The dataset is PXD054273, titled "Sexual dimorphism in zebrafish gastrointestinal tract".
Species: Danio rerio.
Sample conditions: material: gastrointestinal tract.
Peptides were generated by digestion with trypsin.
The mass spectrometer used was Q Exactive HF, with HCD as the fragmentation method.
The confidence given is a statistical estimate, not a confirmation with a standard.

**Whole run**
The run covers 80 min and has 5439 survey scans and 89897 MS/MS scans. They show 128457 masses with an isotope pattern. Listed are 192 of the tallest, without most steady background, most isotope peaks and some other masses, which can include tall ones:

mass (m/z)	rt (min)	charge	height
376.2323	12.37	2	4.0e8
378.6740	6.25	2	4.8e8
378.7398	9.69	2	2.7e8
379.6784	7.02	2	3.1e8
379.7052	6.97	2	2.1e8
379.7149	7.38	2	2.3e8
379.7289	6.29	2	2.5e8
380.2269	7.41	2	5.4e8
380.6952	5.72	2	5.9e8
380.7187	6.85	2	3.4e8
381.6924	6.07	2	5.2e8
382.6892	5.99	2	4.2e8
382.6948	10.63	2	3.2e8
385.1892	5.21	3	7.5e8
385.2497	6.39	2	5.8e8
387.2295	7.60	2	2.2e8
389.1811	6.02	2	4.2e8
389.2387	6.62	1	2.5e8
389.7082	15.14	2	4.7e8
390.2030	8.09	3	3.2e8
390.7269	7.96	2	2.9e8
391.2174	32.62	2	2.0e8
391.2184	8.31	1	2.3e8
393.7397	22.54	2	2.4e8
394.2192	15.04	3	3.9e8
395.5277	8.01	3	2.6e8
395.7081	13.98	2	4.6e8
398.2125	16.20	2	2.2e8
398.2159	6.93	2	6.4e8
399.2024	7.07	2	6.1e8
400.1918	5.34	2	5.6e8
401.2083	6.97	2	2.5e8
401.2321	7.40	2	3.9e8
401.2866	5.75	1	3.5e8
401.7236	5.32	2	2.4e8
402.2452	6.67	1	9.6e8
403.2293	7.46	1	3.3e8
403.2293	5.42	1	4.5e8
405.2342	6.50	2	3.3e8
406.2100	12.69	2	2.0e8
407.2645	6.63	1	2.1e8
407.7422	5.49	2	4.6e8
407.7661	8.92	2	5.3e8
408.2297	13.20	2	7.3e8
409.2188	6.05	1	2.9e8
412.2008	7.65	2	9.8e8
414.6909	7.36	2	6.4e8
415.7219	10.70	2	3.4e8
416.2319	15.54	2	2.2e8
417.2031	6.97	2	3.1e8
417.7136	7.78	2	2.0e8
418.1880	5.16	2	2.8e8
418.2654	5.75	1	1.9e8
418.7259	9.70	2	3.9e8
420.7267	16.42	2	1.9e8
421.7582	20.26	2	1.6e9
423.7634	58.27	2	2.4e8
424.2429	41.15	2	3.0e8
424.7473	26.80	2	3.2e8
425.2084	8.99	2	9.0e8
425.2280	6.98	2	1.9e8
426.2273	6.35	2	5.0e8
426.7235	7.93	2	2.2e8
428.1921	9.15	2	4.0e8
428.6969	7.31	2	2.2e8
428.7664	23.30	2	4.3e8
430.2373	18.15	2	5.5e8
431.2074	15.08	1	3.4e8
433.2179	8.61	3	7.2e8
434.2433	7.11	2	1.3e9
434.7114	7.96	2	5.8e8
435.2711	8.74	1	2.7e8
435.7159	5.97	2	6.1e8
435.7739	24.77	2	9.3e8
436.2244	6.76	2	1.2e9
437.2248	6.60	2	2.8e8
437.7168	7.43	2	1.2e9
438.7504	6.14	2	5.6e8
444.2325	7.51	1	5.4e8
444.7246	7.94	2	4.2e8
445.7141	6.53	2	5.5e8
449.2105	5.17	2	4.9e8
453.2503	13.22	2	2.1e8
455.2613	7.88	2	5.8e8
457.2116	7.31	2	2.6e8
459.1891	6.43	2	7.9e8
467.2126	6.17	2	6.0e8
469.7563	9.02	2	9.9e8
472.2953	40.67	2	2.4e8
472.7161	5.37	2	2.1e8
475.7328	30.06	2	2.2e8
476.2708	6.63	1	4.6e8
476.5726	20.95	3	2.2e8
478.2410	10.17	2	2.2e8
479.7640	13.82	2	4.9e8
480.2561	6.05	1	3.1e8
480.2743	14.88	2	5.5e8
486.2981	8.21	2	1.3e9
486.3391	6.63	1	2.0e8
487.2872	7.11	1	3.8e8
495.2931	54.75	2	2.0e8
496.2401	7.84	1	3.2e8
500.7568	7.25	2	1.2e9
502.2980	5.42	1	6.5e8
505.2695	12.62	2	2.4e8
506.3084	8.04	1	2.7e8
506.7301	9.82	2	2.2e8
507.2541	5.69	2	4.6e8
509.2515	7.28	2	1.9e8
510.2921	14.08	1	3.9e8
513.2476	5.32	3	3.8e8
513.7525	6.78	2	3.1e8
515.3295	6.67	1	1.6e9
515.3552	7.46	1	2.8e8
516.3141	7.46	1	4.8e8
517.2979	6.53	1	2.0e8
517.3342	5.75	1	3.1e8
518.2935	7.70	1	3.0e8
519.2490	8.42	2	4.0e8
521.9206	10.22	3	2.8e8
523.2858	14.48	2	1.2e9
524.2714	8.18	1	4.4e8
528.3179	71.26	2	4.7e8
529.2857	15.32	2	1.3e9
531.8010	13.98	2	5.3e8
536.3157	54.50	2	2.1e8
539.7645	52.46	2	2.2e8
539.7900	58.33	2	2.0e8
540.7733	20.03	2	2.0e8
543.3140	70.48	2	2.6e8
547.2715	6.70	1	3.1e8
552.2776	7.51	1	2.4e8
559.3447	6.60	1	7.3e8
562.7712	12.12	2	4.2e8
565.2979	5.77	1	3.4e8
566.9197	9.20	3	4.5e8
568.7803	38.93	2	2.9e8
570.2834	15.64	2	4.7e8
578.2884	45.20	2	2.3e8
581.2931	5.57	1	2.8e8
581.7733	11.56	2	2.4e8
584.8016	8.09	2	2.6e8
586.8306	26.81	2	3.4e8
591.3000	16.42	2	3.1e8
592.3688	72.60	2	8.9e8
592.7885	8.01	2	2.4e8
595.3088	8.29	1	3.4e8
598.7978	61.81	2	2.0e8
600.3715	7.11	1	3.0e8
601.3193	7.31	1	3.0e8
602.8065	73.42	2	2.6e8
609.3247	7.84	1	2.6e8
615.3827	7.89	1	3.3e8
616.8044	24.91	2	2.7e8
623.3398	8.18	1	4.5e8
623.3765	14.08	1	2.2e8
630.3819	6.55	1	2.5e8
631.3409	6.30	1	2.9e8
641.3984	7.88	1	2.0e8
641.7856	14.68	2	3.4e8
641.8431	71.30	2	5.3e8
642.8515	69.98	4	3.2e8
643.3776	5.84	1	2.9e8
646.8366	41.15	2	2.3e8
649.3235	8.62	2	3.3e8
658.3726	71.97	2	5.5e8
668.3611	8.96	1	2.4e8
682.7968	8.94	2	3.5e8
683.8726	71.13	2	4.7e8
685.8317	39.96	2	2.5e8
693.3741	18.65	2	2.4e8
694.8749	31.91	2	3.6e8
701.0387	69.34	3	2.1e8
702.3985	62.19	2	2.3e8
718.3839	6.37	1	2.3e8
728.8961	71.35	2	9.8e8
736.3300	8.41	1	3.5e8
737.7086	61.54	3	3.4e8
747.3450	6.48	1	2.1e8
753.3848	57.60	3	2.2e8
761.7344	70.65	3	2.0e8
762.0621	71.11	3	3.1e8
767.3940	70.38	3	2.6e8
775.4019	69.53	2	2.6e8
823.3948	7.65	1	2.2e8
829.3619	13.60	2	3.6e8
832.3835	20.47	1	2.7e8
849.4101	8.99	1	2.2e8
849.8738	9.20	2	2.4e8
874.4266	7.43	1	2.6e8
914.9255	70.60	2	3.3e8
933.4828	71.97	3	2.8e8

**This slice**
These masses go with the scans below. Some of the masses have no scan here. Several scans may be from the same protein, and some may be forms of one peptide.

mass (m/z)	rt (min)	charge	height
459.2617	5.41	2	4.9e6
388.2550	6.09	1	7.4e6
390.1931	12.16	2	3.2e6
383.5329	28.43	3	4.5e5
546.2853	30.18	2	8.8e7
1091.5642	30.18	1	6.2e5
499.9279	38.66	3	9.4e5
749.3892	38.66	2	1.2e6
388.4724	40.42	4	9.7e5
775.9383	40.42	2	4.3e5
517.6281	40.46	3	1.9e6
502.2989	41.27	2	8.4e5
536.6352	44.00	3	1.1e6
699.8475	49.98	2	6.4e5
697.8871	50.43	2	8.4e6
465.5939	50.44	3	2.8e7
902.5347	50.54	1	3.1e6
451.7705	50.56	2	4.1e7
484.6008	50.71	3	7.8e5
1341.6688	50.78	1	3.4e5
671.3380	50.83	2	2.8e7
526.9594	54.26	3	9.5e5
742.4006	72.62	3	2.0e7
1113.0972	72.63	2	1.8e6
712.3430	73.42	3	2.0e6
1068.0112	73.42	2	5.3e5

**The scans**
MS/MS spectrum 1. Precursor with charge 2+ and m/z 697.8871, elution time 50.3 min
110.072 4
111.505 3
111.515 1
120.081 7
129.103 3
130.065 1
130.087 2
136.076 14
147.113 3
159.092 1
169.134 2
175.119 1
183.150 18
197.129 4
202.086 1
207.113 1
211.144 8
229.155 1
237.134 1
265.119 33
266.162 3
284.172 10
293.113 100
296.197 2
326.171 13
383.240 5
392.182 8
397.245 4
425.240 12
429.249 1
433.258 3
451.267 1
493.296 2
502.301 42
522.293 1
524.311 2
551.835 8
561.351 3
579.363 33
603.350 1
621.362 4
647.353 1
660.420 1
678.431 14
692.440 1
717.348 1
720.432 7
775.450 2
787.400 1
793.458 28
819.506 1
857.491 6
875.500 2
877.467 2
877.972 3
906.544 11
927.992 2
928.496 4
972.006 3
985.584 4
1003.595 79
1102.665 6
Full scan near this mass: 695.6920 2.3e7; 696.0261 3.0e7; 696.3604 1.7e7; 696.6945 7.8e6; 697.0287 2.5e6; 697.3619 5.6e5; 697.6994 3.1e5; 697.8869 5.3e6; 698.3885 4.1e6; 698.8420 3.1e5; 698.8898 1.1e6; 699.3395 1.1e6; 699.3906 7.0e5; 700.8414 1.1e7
Putative peptide: YEVPIDVPVVHK
Confidence: 0.99
Source protein: Lysosomal alpha-glucosidase isoform X1 (gaa2, A0A8M3AXU8)
Peak annotations: 110.072 imm H, 129.103 y1-H2O, 130.087 y1-NH3, 136.076 imm Y, 147.113 y1, 169.134 int(VP-CO), 183.150 int(PI-CO), 197.129 int(VP), 211.144 int(PI), 237.134 int(VH), 265.119 a2, 266.162 y2-H2O, 284.172 y2, 293.113 b2, 296.197 int(VPV), 326.171 int(EVP), 383.240 y3, 392.182 b3, 425.240 int(VPID), 433.258 int(PVVH), 493.296 y9-H2O²⁺, 502.301 y9²⁺, 522.293 int(PIDVP), 551.835 y10²⁺, 579.363 y5, 621.362 int(PIDVPV), 678.431 y6, 717.348 b6, 775.450 y7-H2O, 793.458 y7, 906.544 y8, 985.584 y9-H2O, 1003.595 y9, 1102.665 y10

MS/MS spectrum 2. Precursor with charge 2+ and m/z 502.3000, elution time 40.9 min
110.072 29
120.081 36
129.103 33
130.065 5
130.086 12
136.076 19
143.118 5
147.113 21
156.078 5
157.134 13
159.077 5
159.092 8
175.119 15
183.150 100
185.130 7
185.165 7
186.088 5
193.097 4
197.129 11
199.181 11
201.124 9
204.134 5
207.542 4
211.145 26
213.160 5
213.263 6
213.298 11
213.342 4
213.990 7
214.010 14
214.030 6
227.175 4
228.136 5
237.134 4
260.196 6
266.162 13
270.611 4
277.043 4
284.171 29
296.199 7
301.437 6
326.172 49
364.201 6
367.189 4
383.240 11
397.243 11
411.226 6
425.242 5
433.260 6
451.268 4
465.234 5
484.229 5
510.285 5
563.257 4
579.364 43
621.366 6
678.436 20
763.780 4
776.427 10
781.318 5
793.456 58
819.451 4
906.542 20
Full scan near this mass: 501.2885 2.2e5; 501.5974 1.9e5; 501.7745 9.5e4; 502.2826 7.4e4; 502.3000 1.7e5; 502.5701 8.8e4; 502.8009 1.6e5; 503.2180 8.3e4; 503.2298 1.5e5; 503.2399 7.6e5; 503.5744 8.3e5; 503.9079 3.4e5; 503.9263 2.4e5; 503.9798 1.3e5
Against scan 1, the neutral mass is about 391.17 Da lighter. Shared peaks include that scan's y1, y2, y3, y5, y6, y7 and y8. Moved by the same mass: scan 1's b6 to 326.172 (b3 here).
Putative peptide: PIDVPVVHK
Confidence: 0.99
Source protein: Lysosomal alpha-glucosidase isoform X1 (gaa2, A0A8M3AXU8)
Peak annotations: 110.072 imm H, 129.103 y1-H2O, 130.086 y1-NH3, 147.113 y1, 183.150 a2, 197.129 int(VP), 211.145 b2, 237.134 int(VH), 266.162 y2-H2O, 284.171 y2, 296.199 int(VPV), 326.172 b3, 383.240 y3, 397.243 a4, 411.226 int(DVPV), 425.242 b4, 433.260 int(PVVH), 579.364 y5, 621.366 b6, 678.436 y6, 776.427 y7-NH3, 793.456 y7, 906.542 y8

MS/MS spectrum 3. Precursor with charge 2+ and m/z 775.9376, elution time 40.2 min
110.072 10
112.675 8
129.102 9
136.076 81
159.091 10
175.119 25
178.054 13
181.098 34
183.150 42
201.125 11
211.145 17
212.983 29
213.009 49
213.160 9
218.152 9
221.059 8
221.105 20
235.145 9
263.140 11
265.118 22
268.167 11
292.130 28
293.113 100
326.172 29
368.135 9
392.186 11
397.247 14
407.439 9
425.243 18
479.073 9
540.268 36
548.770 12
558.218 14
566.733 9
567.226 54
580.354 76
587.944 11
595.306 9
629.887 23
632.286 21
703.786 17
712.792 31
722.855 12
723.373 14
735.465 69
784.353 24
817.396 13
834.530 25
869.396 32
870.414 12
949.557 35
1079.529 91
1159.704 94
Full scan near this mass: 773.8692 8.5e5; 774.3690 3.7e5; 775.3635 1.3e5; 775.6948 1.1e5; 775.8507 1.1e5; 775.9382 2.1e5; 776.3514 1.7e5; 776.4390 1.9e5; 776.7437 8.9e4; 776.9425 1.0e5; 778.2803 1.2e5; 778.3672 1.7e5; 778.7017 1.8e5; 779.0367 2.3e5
Against scan 1, this peptide measures about 156.10 Da heavier. The peaks in common include scan 1's b2 and b3. Shifted by that mass, divided by the ion's charge: that scan's y5 to 735.465 (y6 here), y6 to 834.530 (y7 here), y7 to 949.557 (y8 here), y9 to 1159.704 (y10 here), y9²⁺ to 580.354 (y10²⁺ here).
Putative peptide: YEVPIDVPVVHKR
Confidence: 0.99
Source protein: Lysosomal alpha-glucosidase isoform X1 (gaa2, A0A8M3AXU8)
Peak annotations: 110.072 imm H, 136.076 imm Y, 175.119 y1, 183.150 int(PI-CO), 211.145 int(PI), 265.118 a2, 293.113 b2, 326.172 int(EVP), 392.186 b3, 425.243 int(VPID), 580.354 y10²⁺, 629.887 y11²⁺, 735.465 y6, 834.530 y7, 949.557 y8, 1159.704 y10

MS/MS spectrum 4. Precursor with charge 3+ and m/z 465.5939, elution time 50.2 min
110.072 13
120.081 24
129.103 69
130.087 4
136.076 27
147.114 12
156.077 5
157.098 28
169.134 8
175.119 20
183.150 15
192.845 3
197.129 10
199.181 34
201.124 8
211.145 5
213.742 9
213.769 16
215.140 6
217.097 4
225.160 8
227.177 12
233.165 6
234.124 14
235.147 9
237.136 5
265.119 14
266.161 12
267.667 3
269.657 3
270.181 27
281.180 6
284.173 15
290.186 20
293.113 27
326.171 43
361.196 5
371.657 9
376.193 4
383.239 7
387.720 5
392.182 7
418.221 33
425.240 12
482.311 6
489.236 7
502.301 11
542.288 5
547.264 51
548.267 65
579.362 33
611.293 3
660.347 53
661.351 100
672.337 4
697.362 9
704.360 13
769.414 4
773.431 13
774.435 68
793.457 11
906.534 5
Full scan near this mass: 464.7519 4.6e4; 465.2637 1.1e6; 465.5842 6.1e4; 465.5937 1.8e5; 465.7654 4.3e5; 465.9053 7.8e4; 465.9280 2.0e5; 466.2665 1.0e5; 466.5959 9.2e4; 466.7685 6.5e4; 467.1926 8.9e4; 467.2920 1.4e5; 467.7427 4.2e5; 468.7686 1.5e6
Same neutral mass as scan 1, in a different charge state and at about the same time. Recurring here: scan 1's b3, y1, y2, y3, y5, y7, y8 and y9²⁺.
Putative peptide: YEVPIDVPVVHK
Confidence: 0.99
Source protein: Lysosomal alpha-glucosidase isoform X1 (gaa2, A0A8M3AXU8)
Peak annotations: 110.072 imm H, 129.103 y1-H2O, 130.087 y1-NH3, 136.076 imm Y, 147.114 y1, 265.119 a2, 266.161 y2-H2O, 284.173 y2, 290.186 y5²⁺, 293.113 b2, 326.171 int(EVP), 383.239 y3, 392.182 b3, 425.240 int(VPID), 482.311 y4, 489.236 b4, 502.301 y9²⁺, 579.362 y5, 793.457 y7, 906.534 y8

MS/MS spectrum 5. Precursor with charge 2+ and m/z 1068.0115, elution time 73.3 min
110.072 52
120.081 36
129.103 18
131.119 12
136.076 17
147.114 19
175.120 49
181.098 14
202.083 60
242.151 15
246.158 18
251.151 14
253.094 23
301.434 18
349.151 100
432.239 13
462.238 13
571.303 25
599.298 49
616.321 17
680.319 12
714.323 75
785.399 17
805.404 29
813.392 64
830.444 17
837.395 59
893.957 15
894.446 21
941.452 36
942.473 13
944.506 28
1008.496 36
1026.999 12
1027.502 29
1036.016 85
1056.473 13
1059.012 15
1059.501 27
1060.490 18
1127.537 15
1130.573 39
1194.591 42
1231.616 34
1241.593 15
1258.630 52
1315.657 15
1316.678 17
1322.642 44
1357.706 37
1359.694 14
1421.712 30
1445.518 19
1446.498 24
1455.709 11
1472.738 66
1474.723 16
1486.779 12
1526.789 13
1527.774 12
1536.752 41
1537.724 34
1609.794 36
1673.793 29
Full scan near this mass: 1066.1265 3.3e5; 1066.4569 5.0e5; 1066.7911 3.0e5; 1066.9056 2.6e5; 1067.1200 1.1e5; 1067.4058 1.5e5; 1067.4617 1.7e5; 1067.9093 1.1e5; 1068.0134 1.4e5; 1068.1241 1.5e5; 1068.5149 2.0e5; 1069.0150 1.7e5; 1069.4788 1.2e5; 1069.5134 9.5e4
Putative peptide: SNFLHDVQWNTLTM(+15.99)WAR
Confidence: 0.99
Source protein: Lysosomal alpha-glucosidase isoform X1 (gaa2, A0A8M3AXU8)
Peak annotations: 110.072 imm H, 120.081 imm F, 175.120 y1, 202.083 b2, 246.158 y2, 251.151 int(LH), 253.094 int(HD), 349.151 b3, 432.239 y3, 462.238 b4, 571.303 a5, 599.298 b5, 616.321 y5-CH4SO, 680.319 y5, 714.323 b6, 785.399 a7, 805.404 y13-CH4SO²⁺, 813.392 b7, 837.395 y13²⁺, 894.446 y7, 941.452 b8, 944.506 y8-CH4SO, 1008.496 y8, 1036.016 precursor-CH4SO²⁺, 1059.012 precursor-H2O²⁺, 1059.501 precursor-NH3²⁺, 1127.537 b9, 1130.573 y9-CH4SO, 1194.591 y9, 1241.593 b10, 1322.642 y10, 1357.706 y11-CH4SO, 1421.712 y11, 1455.709 b12, 1472.738 y12-CH4SO, 1536.752 y12, 1609.794 y13-CH4SO, 1673.793 y13

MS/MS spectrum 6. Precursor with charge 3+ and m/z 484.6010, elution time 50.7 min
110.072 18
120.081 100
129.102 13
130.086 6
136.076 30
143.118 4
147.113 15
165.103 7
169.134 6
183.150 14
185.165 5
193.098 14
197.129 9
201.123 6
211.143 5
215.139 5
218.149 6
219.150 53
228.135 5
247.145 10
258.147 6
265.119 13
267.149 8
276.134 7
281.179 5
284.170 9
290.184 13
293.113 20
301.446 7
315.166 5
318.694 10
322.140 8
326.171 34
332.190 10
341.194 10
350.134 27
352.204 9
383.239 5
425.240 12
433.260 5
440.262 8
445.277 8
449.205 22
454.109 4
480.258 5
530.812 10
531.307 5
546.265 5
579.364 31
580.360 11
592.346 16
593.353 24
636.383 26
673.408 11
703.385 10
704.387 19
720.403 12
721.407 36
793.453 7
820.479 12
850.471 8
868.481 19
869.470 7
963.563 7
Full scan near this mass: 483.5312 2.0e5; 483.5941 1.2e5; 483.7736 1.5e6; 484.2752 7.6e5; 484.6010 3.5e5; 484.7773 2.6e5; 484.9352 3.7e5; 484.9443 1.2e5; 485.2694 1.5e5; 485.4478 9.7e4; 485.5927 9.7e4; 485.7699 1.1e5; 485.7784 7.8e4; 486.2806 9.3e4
Compared with scan 4, the neutral mass is about 57.02 Da heavier. The peaks in common include that scan's b2 and y1. Moved by the same mass, divided by the ion's charge: that scan's y2 to 341.194, y3 to 440.262, y5 to 636.383, y5²⁺ to 318.694, y8 to 963.563.
Putative peptide: YEVPIDVPVVH(+57.02)K
Confidence: 0.60
Next best: YEVPID(+57.02)VPVVHK 0.10
Localization is not certain.
Source protein: Lysosomal alpha-glucosidase isoform X1 (gaa2, A0A8M3AXU8), if the peptide is right
Peak annotations, assuming the first: 110.072 imm H, 129.102 y1-H2O, 130.086 y1-NH3, 136.076 imm Y, 147.113 y1, 265.119 a2, 293.113 b2, 318.694 y5²⁺, 326.171 int(EVP), 341.194 y2, 425.240 int(VPID), 440.262 y3, 530.812 y9²⁺, 636.383 y5, 963.563 y8

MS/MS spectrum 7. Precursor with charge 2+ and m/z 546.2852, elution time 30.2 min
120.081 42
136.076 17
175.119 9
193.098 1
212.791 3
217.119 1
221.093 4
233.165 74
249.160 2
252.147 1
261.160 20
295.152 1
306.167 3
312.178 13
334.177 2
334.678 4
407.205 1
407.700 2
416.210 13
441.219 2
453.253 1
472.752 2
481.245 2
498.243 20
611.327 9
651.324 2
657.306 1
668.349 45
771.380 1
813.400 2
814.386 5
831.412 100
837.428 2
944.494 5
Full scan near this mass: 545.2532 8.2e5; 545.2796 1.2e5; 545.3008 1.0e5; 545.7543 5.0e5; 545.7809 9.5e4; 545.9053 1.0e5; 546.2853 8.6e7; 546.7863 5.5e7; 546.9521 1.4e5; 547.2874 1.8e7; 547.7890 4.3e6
Putative peptide: FIYGLGEHR
Confidence: 0.99
Source protein: Lysosomal alpha-glucosidase isoform X1 (gaa2, A0A8M3AXU8)
Peak annotations: 120.081 imm F, 136.076 imm Y, 175.119 y1, 193.098 int(YG-CO), 221.093 int(YG), 233.165 a2, 261.160 b2, 295.152 y2-NH3, 306.167 y5²⁺, 312.178 y2, 334.177 int(IYG), 334.678 y6²⁺, 407.205 y7-H2O²⁺, 407.700 y7-NH3²⁺, 416.210 y7²⁺, 441.219 y3, 453.253 a4, 472.752 y8²⁺, 481.245 b4, 498.243 y4, 611.327 y5, 651.324 y6-NH3, 668.349 y6, 813.400 y7-H2O, 814.386 y7-NH3, 831.412 y7, 944.494 y8

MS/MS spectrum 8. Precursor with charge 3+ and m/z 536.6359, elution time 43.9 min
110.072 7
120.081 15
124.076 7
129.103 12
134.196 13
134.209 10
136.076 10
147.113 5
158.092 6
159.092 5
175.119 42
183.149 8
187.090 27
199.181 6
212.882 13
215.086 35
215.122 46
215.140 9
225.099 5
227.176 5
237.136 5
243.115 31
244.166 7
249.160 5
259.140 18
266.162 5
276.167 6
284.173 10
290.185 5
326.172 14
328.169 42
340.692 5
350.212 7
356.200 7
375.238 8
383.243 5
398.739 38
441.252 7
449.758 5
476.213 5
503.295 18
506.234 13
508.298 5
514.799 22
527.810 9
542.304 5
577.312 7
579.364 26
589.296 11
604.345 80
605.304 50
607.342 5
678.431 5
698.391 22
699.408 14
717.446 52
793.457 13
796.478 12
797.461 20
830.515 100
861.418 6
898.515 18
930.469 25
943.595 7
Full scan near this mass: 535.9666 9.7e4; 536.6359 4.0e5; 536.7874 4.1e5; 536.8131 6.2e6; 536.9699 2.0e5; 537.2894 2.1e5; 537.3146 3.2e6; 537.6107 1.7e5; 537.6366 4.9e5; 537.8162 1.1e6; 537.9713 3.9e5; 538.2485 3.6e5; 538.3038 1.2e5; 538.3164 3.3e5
Relative to scan 4, the neutral mass is about 213.13 Da heavier. Shared peaks include scan 4's y1, y2, y3, y5, y5²⁺ and y7. Moved by the same mass: scan 4's b2 to 506.234 (b3 here), b3 to 605.304 (b4 here).
Putative peptide: RYE(+57.02)VPIDVPVVHK
Confidence: 0.50
Next best: (+57.02)-RYEVPIDVPVVHK 0.20
Localization is not certain.
Source protein: Lysosomal alpha-glucosidase isoform X1 (gaa2, A0A8M3AXU8), if the peptide is right
Peak annotations, assuming the first: 110.072 imm H, 129.103 y1-H2O, 136.076 imm Y, 147.113 y1, 266.162 y2-H2O, 284.173 y2, 290.185 y5²⁺, 383.243 y3, 506.234 b3, 577.312 a4, 579.364 y5, 605.304 b4, 678.431 y6, 793.457 y7, 930.469 b7

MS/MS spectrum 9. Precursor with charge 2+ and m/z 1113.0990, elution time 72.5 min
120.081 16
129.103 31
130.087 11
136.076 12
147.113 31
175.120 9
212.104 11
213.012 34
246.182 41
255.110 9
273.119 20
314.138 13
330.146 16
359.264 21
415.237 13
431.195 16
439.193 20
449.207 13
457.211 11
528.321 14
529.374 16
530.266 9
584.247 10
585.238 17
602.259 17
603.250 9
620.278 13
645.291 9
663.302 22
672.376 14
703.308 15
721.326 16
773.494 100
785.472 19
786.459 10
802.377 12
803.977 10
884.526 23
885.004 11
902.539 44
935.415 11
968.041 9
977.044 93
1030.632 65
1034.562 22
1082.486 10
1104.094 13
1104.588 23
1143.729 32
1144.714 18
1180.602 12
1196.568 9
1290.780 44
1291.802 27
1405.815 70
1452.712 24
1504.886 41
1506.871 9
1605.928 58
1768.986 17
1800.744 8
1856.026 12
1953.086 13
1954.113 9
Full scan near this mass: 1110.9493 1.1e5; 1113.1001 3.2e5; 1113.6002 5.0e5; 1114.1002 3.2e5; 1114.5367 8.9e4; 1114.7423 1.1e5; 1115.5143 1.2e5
Putative peptide: ASNPSYTVDFIKEPFGLIVK
Confidence: 0.99
Source protein: Lysosomal alpha-glucosidase isoform X1 (gaa2, A0A8M3AXU8)
Peak annotations: 120.081 imm F, 129.103 y1-H2O, 130.087 y1-NH3, 136.076 imm Y, 147.113 y1, 212.104 int(NP), 246.182 y2, 255.110 b3-H2O, 273.119 b3, 359.264 y3, 415.237 int(PFGL), 431.195 int(EPFG), 439.193 b5-H2O, 449.207 int(PSYT), 457.211 b5, 528.321 int(PFGLI), 529.374 y5, 602.259 b6-H2O, 603.250 b6-NH3, 620.278 b6, 663.302 int(PSYTVD), 703.308 b7-H2O, 721.326 b7, 773.494 y7, 802.377 b8-H2O, 884.526 y8-H2O, 885.004 y15²⁺, 902.539 y8, 935.415 b9, 968.041 y17-H2O²⁺, 977.044 y17²⁺, 1030.632 y9, 1082.486 b10, 1104.094 precursor-H2O²⁺, 1104.588 precursor-NH3²⁺, 1143.729 y10, 1290.780 y11, 1405.815 y12, 1452.712 b13, 1504.886 y13, 1605.928 y14, 1768.986 y15, 1856.026 y16, 1953.086 y17

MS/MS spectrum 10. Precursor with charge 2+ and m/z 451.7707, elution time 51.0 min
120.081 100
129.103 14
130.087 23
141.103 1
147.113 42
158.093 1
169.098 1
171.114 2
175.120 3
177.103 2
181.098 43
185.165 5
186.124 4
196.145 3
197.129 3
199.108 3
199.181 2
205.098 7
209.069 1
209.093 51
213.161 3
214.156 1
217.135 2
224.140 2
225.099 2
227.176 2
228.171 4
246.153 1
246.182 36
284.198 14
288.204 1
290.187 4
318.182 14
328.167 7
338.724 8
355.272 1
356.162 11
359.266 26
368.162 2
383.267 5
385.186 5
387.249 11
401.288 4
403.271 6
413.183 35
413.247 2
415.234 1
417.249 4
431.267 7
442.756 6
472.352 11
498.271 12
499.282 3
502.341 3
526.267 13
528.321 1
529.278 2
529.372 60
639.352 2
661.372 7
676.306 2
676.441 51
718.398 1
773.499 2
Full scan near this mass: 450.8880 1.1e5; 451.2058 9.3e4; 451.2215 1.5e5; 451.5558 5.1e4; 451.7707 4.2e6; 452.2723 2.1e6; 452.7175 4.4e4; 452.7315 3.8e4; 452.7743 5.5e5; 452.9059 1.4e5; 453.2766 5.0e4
Relative to scan 9, the neutral mass is about 1322.66 Da lighter. The peaks in common include scan 9's y1, y2, y3, y5 and y7.
Putative peptide: EPFGLIVK
Confidence: 0.99
Source protein: Lysosomal alpha-glucosidase isoform X1 (gaa2, A0A8M3AXU8)
Peak annotations: 120.081 imm F, 129.103 y1-H2O, 130.087 y1-NH3, 147.113 y1, 171.114 int(GL), 177.103 int(FG-CO), 185.165 int(IV-CO), 199.108 a2, 199.181 int(LI-CO), 205.098 int(FG), 209.093 b2-H2O, 213.161 int(IV), 227.176 int(LI), 228.171 y2-H2O, 246.182 y2, 284.198 int(GLI), 318.182 int(FGL), 338.724 y6²⁺, 356.162 b3-H2O, 359.266 y3, 383.267 int(GLIV), 387.249 y7²⁺, 413.183 b4-H2O, 415.234 int(PFGL), 431.267 int(FGLI), 472.352 y4, 526.267 b5-H2O, 528.321 int(PFGLI), 529.372 y5, 639.352 b6-H2O, 676.441 y6, 773.499 y7

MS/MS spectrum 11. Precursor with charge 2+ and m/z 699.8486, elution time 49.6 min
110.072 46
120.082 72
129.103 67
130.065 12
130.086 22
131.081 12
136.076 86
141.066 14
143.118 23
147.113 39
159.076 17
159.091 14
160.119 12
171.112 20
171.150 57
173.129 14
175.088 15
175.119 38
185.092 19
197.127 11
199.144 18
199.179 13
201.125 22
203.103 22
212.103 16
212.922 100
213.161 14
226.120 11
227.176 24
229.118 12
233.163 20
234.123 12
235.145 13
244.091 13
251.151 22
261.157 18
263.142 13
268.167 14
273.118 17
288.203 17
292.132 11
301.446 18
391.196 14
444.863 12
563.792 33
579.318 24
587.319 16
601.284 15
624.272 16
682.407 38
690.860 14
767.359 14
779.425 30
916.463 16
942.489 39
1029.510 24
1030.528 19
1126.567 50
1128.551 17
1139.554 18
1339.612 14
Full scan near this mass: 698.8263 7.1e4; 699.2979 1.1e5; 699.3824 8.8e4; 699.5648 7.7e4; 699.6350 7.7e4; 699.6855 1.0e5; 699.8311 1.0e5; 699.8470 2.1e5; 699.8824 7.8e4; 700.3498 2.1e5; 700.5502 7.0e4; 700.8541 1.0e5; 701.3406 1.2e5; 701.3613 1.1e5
Against scan 9, this peptide measures about 826.50 Da lighter. The peaks in common include scan 9's b3 and y1. Moved by the same mass: scan 9's y12 to 579.318 (y4 here), y14 to 779.425 (y6 here), y15 to 942.489 (y7 here), y16 to 1029.510 (y8 here), y17 to 1126.567 (y9 here).
Putative peptide: ASNPSYTVD(+57.02)FIK
Confidence: 0.70
Source protein: Lysosomal alpha-glucosidase isoform X1 (gaa2, A0A8M3AXU8), if the peptide is right
Peak annotations: 120.082 imm F, 129.103 y1-H2O, 130.086 y1-NH3, 131.081 a2, 136.076 imm Y, 141.066 b2-H2O, 147.113 y1, 159.076 b2, 273.118 b3, 563.792 y9²⁺, 579.318 y4, 779.425 y6, 942.489 y7, 1029.510 y8, 1126.567 y9

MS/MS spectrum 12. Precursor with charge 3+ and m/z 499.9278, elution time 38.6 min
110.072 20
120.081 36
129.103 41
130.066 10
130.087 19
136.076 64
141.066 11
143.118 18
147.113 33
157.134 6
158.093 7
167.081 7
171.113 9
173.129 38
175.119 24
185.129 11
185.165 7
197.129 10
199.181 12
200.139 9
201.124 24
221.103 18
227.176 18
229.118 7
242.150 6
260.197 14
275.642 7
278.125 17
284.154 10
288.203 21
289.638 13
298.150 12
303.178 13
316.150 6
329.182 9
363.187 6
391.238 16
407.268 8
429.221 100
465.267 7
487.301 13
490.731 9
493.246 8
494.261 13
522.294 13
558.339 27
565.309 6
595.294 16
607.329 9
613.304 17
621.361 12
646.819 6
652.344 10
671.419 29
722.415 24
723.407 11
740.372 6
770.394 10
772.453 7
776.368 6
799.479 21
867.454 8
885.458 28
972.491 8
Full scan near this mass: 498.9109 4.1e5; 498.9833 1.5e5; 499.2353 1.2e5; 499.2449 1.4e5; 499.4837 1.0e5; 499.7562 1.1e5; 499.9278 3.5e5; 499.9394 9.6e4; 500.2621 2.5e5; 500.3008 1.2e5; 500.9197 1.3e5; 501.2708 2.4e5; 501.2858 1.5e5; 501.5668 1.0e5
Putative peptide: RASNPSYTVDFIK
Confidence: 0.99
Source protein: Lysosomal alpha-glucosidase isoform X1 (gaa2, A0A8M3AXU8)
Peak annotations: 120.081 imm F, 129.103 y1-H2O, 130.087 y1-NH3, 136.076 imm Y, 147.113 y1, 158.093 b3²⁺, 173.129 int(TV-CO), 201.124 int(TV), 260.197 y2, 298.150 b3-NH3, 316.150 int(TVD), 407.268 y3, 429.221 b4, 494.261 precursor-NH3³⁺, 522.294 y4, 595.294 b6-H2O, 613.304 b6, 621.361 y5, 722.415 y6, 776.368 b7, 867.454 y7-H2O

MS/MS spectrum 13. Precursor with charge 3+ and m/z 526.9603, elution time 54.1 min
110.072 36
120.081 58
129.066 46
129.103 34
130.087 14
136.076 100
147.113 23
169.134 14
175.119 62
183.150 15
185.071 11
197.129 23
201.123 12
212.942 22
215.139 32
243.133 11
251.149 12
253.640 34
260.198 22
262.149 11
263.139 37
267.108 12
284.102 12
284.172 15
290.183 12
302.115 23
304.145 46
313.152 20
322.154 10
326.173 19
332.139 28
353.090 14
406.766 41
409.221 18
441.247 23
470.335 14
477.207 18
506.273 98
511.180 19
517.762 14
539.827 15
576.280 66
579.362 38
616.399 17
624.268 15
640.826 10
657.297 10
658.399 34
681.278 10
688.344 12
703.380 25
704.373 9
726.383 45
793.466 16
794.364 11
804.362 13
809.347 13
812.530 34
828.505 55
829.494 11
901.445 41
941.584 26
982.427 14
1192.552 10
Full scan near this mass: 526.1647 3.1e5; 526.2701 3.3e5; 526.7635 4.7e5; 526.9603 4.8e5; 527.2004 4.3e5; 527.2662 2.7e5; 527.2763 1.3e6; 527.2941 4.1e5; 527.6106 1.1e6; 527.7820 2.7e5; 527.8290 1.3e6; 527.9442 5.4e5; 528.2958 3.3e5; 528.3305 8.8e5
Compared with scan 4, the neutral mass is about 184.10 Da heavier. The peaks in common include scan 4's y1, y2, y5, y5²⁺ and y7. Moved by the same mass: that scan's b2 to 477.207 (b3 here), b3 to 576.280 (b4 here).
Putative peptide: (+27.99)-RYEVPIDVPVVHK
Confidence: 0.75
Source protein: Lysosomal alpha-glucosidase isoform X1 (gaa2, A0A8M3AXU8), if the peptide is right
Peak annotations: 110.072 imm H, 129.103 y1-H2O, 130.087 y1-NH3, 136.076 imm Y, 147.113 y1, 284.172 y2, 290.183 y5²⁺, 326.173 int(EVP), 477.207 b3, 576.280 b4, 579.362 y5, 793.466 y7, 901.445 b7

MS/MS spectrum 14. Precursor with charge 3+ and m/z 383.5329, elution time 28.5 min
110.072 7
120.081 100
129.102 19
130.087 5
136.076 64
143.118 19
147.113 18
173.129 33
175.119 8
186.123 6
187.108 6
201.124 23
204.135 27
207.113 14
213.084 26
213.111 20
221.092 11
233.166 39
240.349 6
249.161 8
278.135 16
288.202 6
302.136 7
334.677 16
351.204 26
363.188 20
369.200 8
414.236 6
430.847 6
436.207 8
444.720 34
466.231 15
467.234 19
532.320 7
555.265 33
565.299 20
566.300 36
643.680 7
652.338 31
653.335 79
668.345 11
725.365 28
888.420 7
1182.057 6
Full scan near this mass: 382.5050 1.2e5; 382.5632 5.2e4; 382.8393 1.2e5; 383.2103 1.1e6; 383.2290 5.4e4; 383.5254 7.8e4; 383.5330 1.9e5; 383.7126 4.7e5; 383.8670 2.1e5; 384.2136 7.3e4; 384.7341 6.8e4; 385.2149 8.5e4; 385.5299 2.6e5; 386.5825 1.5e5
Compared with scan 7, the neutral mass is about 57.02 Da heavier. The peaks in common include scan 7's y1. Moved by the same mass, divided by the ion's charge: scan 7's y2 to 369.200, y4 to 555.265, y5 to 668.345, y5²⁺ to 334.677, y6 to 725.365.
Putative peptide: FIYGLGEH(+57.02)R
Confidence: 0.75
Source protein: Lysosomal alpha-glucosidase isoform X1 (gaa2, A0A8M3AXU8), if the peptide is right
Peak annotations: 110.072 imm H, 120.081 imm F, 136.076 imm Y, 175.119 y1, 221.092 int(YG), 233.166 a2, 278.135 y4²⁺, 334.677 y5²⁺, 363.188 y6²⁺, 369.200 y2, 436.207 y7-NH3²⁺, 444.720 y7²⁺, 555.265 y4, 668.345 y5, 725.365 y6

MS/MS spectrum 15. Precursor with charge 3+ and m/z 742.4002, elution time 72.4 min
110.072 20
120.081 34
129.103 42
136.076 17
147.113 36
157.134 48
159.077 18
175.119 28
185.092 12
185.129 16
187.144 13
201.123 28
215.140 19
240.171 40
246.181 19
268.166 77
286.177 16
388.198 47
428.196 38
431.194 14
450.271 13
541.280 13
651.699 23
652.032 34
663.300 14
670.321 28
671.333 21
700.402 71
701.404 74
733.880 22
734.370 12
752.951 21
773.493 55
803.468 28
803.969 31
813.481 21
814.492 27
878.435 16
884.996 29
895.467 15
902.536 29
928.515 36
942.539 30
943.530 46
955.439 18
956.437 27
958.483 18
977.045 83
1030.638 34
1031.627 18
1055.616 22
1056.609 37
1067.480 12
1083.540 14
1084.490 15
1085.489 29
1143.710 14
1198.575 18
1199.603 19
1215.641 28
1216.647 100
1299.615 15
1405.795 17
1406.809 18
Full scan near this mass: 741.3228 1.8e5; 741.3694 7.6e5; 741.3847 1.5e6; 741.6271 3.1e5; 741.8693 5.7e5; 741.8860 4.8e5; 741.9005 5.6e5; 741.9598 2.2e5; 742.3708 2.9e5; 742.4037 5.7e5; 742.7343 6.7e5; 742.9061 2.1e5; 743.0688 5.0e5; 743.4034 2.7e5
The same neutral mass as scan 9, at another charge and at about the same time. Shared peaks include scan 9's y2, y7, y8, y9, y10, y12, y15²⁺ and y17²⁺.
Putative peptide: ASNPSYTVDFIKEPFGLIVK
Confidence: 0.99
Source protein: Lysosomal alpha-glucosidase isoform X1 (gaa2, A0A8M3AXU8)
Peak annotations: 120.081 imm F, 129.103 y1-H2O, 136.076 imm Y, 147.113 y1, 159.077 b2, 246.181 y2, 431.194 int(EPFG), 651.699 y17³⁺, 652.032 y17³⁺ isotope, 663.300 int(PSYTVD), 752.951 y13²⁺, 773.493 y7, 803.468 y14²⁺, 803.969 y14²⁺ isotope, 884.996 y15²⁺, 902.536 y8, 928.515 y16²⁺, 977.045 y17²⁺, 1030.638 y9, 1143.710 y10, 1405.795 y12, 1406.809 y12 isotope

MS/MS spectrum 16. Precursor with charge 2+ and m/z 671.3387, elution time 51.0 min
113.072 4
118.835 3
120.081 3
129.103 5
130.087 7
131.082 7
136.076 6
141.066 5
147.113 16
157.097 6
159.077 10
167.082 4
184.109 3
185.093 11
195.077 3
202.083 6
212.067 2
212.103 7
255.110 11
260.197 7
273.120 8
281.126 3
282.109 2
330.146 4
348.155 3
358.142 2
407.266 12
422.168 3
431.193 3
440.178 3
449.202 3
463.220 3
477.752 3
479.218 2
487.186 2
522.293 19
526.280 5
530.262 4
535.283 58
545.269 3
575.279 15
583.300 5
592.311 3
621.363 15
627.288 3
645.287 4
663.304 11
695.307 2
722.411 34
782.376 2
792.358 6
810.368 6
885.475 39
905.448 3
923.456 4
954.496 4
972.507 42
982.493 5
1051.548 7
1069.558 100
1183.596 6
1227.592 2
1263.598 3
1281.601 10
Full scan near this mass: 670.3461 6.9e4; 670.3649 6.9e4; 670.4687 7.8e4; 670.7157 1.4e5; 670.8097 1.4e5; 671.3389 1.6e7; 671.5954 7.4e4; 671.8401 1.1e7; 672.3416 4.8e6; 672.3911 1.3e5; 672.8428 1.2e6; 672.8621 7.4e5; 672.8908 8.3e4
Relative to scan 12, the neutral mass is about 156.10 Da lighter. Shared peaks include scan 12's y1, y2, y3, y4, y5 and y6. Shifted by that mass: scan 12's b4 to 273.120 (b3 here).
Putative peptide: ASNPSYTVDFIK
Confidence: 0.99
Source protein: Lysosomal alpha-glucosidase isoform X1 (gaa2, A0A8M3AXU8)
Peak annotations: 120.081 imm F, 129.103 y1-H2O, 130.087 y1-NH3, 131.082 a2, 136.076 imm Y, 141.066 b2-H2O, 147.113 y1, 157.097 int(PS-CO), 159.077 b2, 167.082 int(PS-H2O), 184.109 int(NP-CO), 185.093 int(PS), 202.083 int(SN), 212.103 int(NP), 255.110 b3-H2O, 260.197 y2, 273.120 b3, 330.146 int(PSY-H2O), 348.155 int(PSY), 407.266 y3, 440.178 b5-NH3, 449.202 int(PSYT), 463.220 int(TVDF), 477.752 y8-H2O²⁺, 479.218 int(YTVD), 522.293 y4, 526.280 y9-H2O²⁺, 535.283 y9²⁺, 583.300 y10-H2O²⁺, 592.311 y10²⁺, 621.363 y5, 663.304 int(PSYTVD), 722.411 y6, 885.475 y7, 954.496 y8-H2O, 972.507 y8, 1051.548 y9-H2O, 1069.558 y9, 1183.596 y10

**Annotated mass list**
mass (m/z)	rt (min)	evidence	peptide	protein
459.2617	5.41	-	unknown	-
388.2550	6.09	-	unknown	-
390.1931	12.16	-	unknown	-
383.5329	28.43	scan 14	FIYGLGEH(+57.02)R (uncertain)	gaa2, if the peptide is right
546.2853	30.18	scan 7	FIYGLGEHR	gaa2
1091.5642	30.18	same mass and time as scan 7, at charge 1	FIYGLGEHR	gaa2
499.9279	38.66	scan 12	RASNPSYTVDFIK	gaa2
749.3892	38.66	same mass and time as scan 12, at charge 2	RASNPSYTVDFIK	gaa2
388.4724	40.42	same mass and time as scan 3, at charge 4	YEVPIDVPVVHKR	gaa2
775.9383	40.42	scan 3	YEVPIDVPVVHKR	gaa2
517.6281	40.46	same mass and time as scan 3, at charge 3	YEVPIDVPVVHKR	gaa2
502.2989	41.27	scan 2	PIDVPVVHK	gaa2
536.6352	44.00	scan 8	RYE(+57.02)VPIDVPVVHK (uncertain)	gaa2, if the peptide is right
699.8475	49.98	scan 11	ASNPSYTVD(+57.02)FIK (uncertain)	gaa2, if the peptide is right
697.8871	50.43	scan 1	YEVPIDVPVVHK	gaa2
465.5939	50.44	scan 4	YEVPIDVPVVHK	gaa2
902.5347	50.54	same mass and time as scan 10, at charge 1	EPFGLIVK	gaa2
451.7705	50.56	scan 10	EPFGLIVK	gaa2
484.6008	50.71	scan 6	YEVPIDVPVVH(+57.02)K (uncertain)	gaa2, if the peptide is right
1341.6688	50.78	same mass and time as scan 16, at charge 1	ASNPSYTVDFIK	gaa2
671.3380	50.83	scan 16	ASNPSYTVDFIK	gaa2
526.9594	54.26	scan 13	(+27.99)-RYEVPIDVPVVHK (uncertain)	gaa2, if the peptide is right
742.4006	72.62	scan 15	ASNPSYTVDFIKEPFGLIVK	gaa2
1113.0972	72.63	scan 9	ASNPSYTVDFIKEPFGLIVK	gaa2
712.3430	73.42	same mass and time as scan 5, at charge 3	SNFLHDVQWNTLTM(+15.99)WAR	gaa2
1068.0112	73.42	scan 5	SNFLHDVQWNTLTM(+15.99)WAR	gaa2

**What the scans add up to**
- Scans 1, 2, 3, 4, 5, 7, 9, 10, 12, 15 and 16: 9 peptides of Lysosomal alpha-glucosidase isoform X1 (gaa2, A0A8M3AXU8). These scans cover residues 223-255 and 288-313 of its 966 residues. Scans 6, 8, 11, 13 and 14 may belong here too.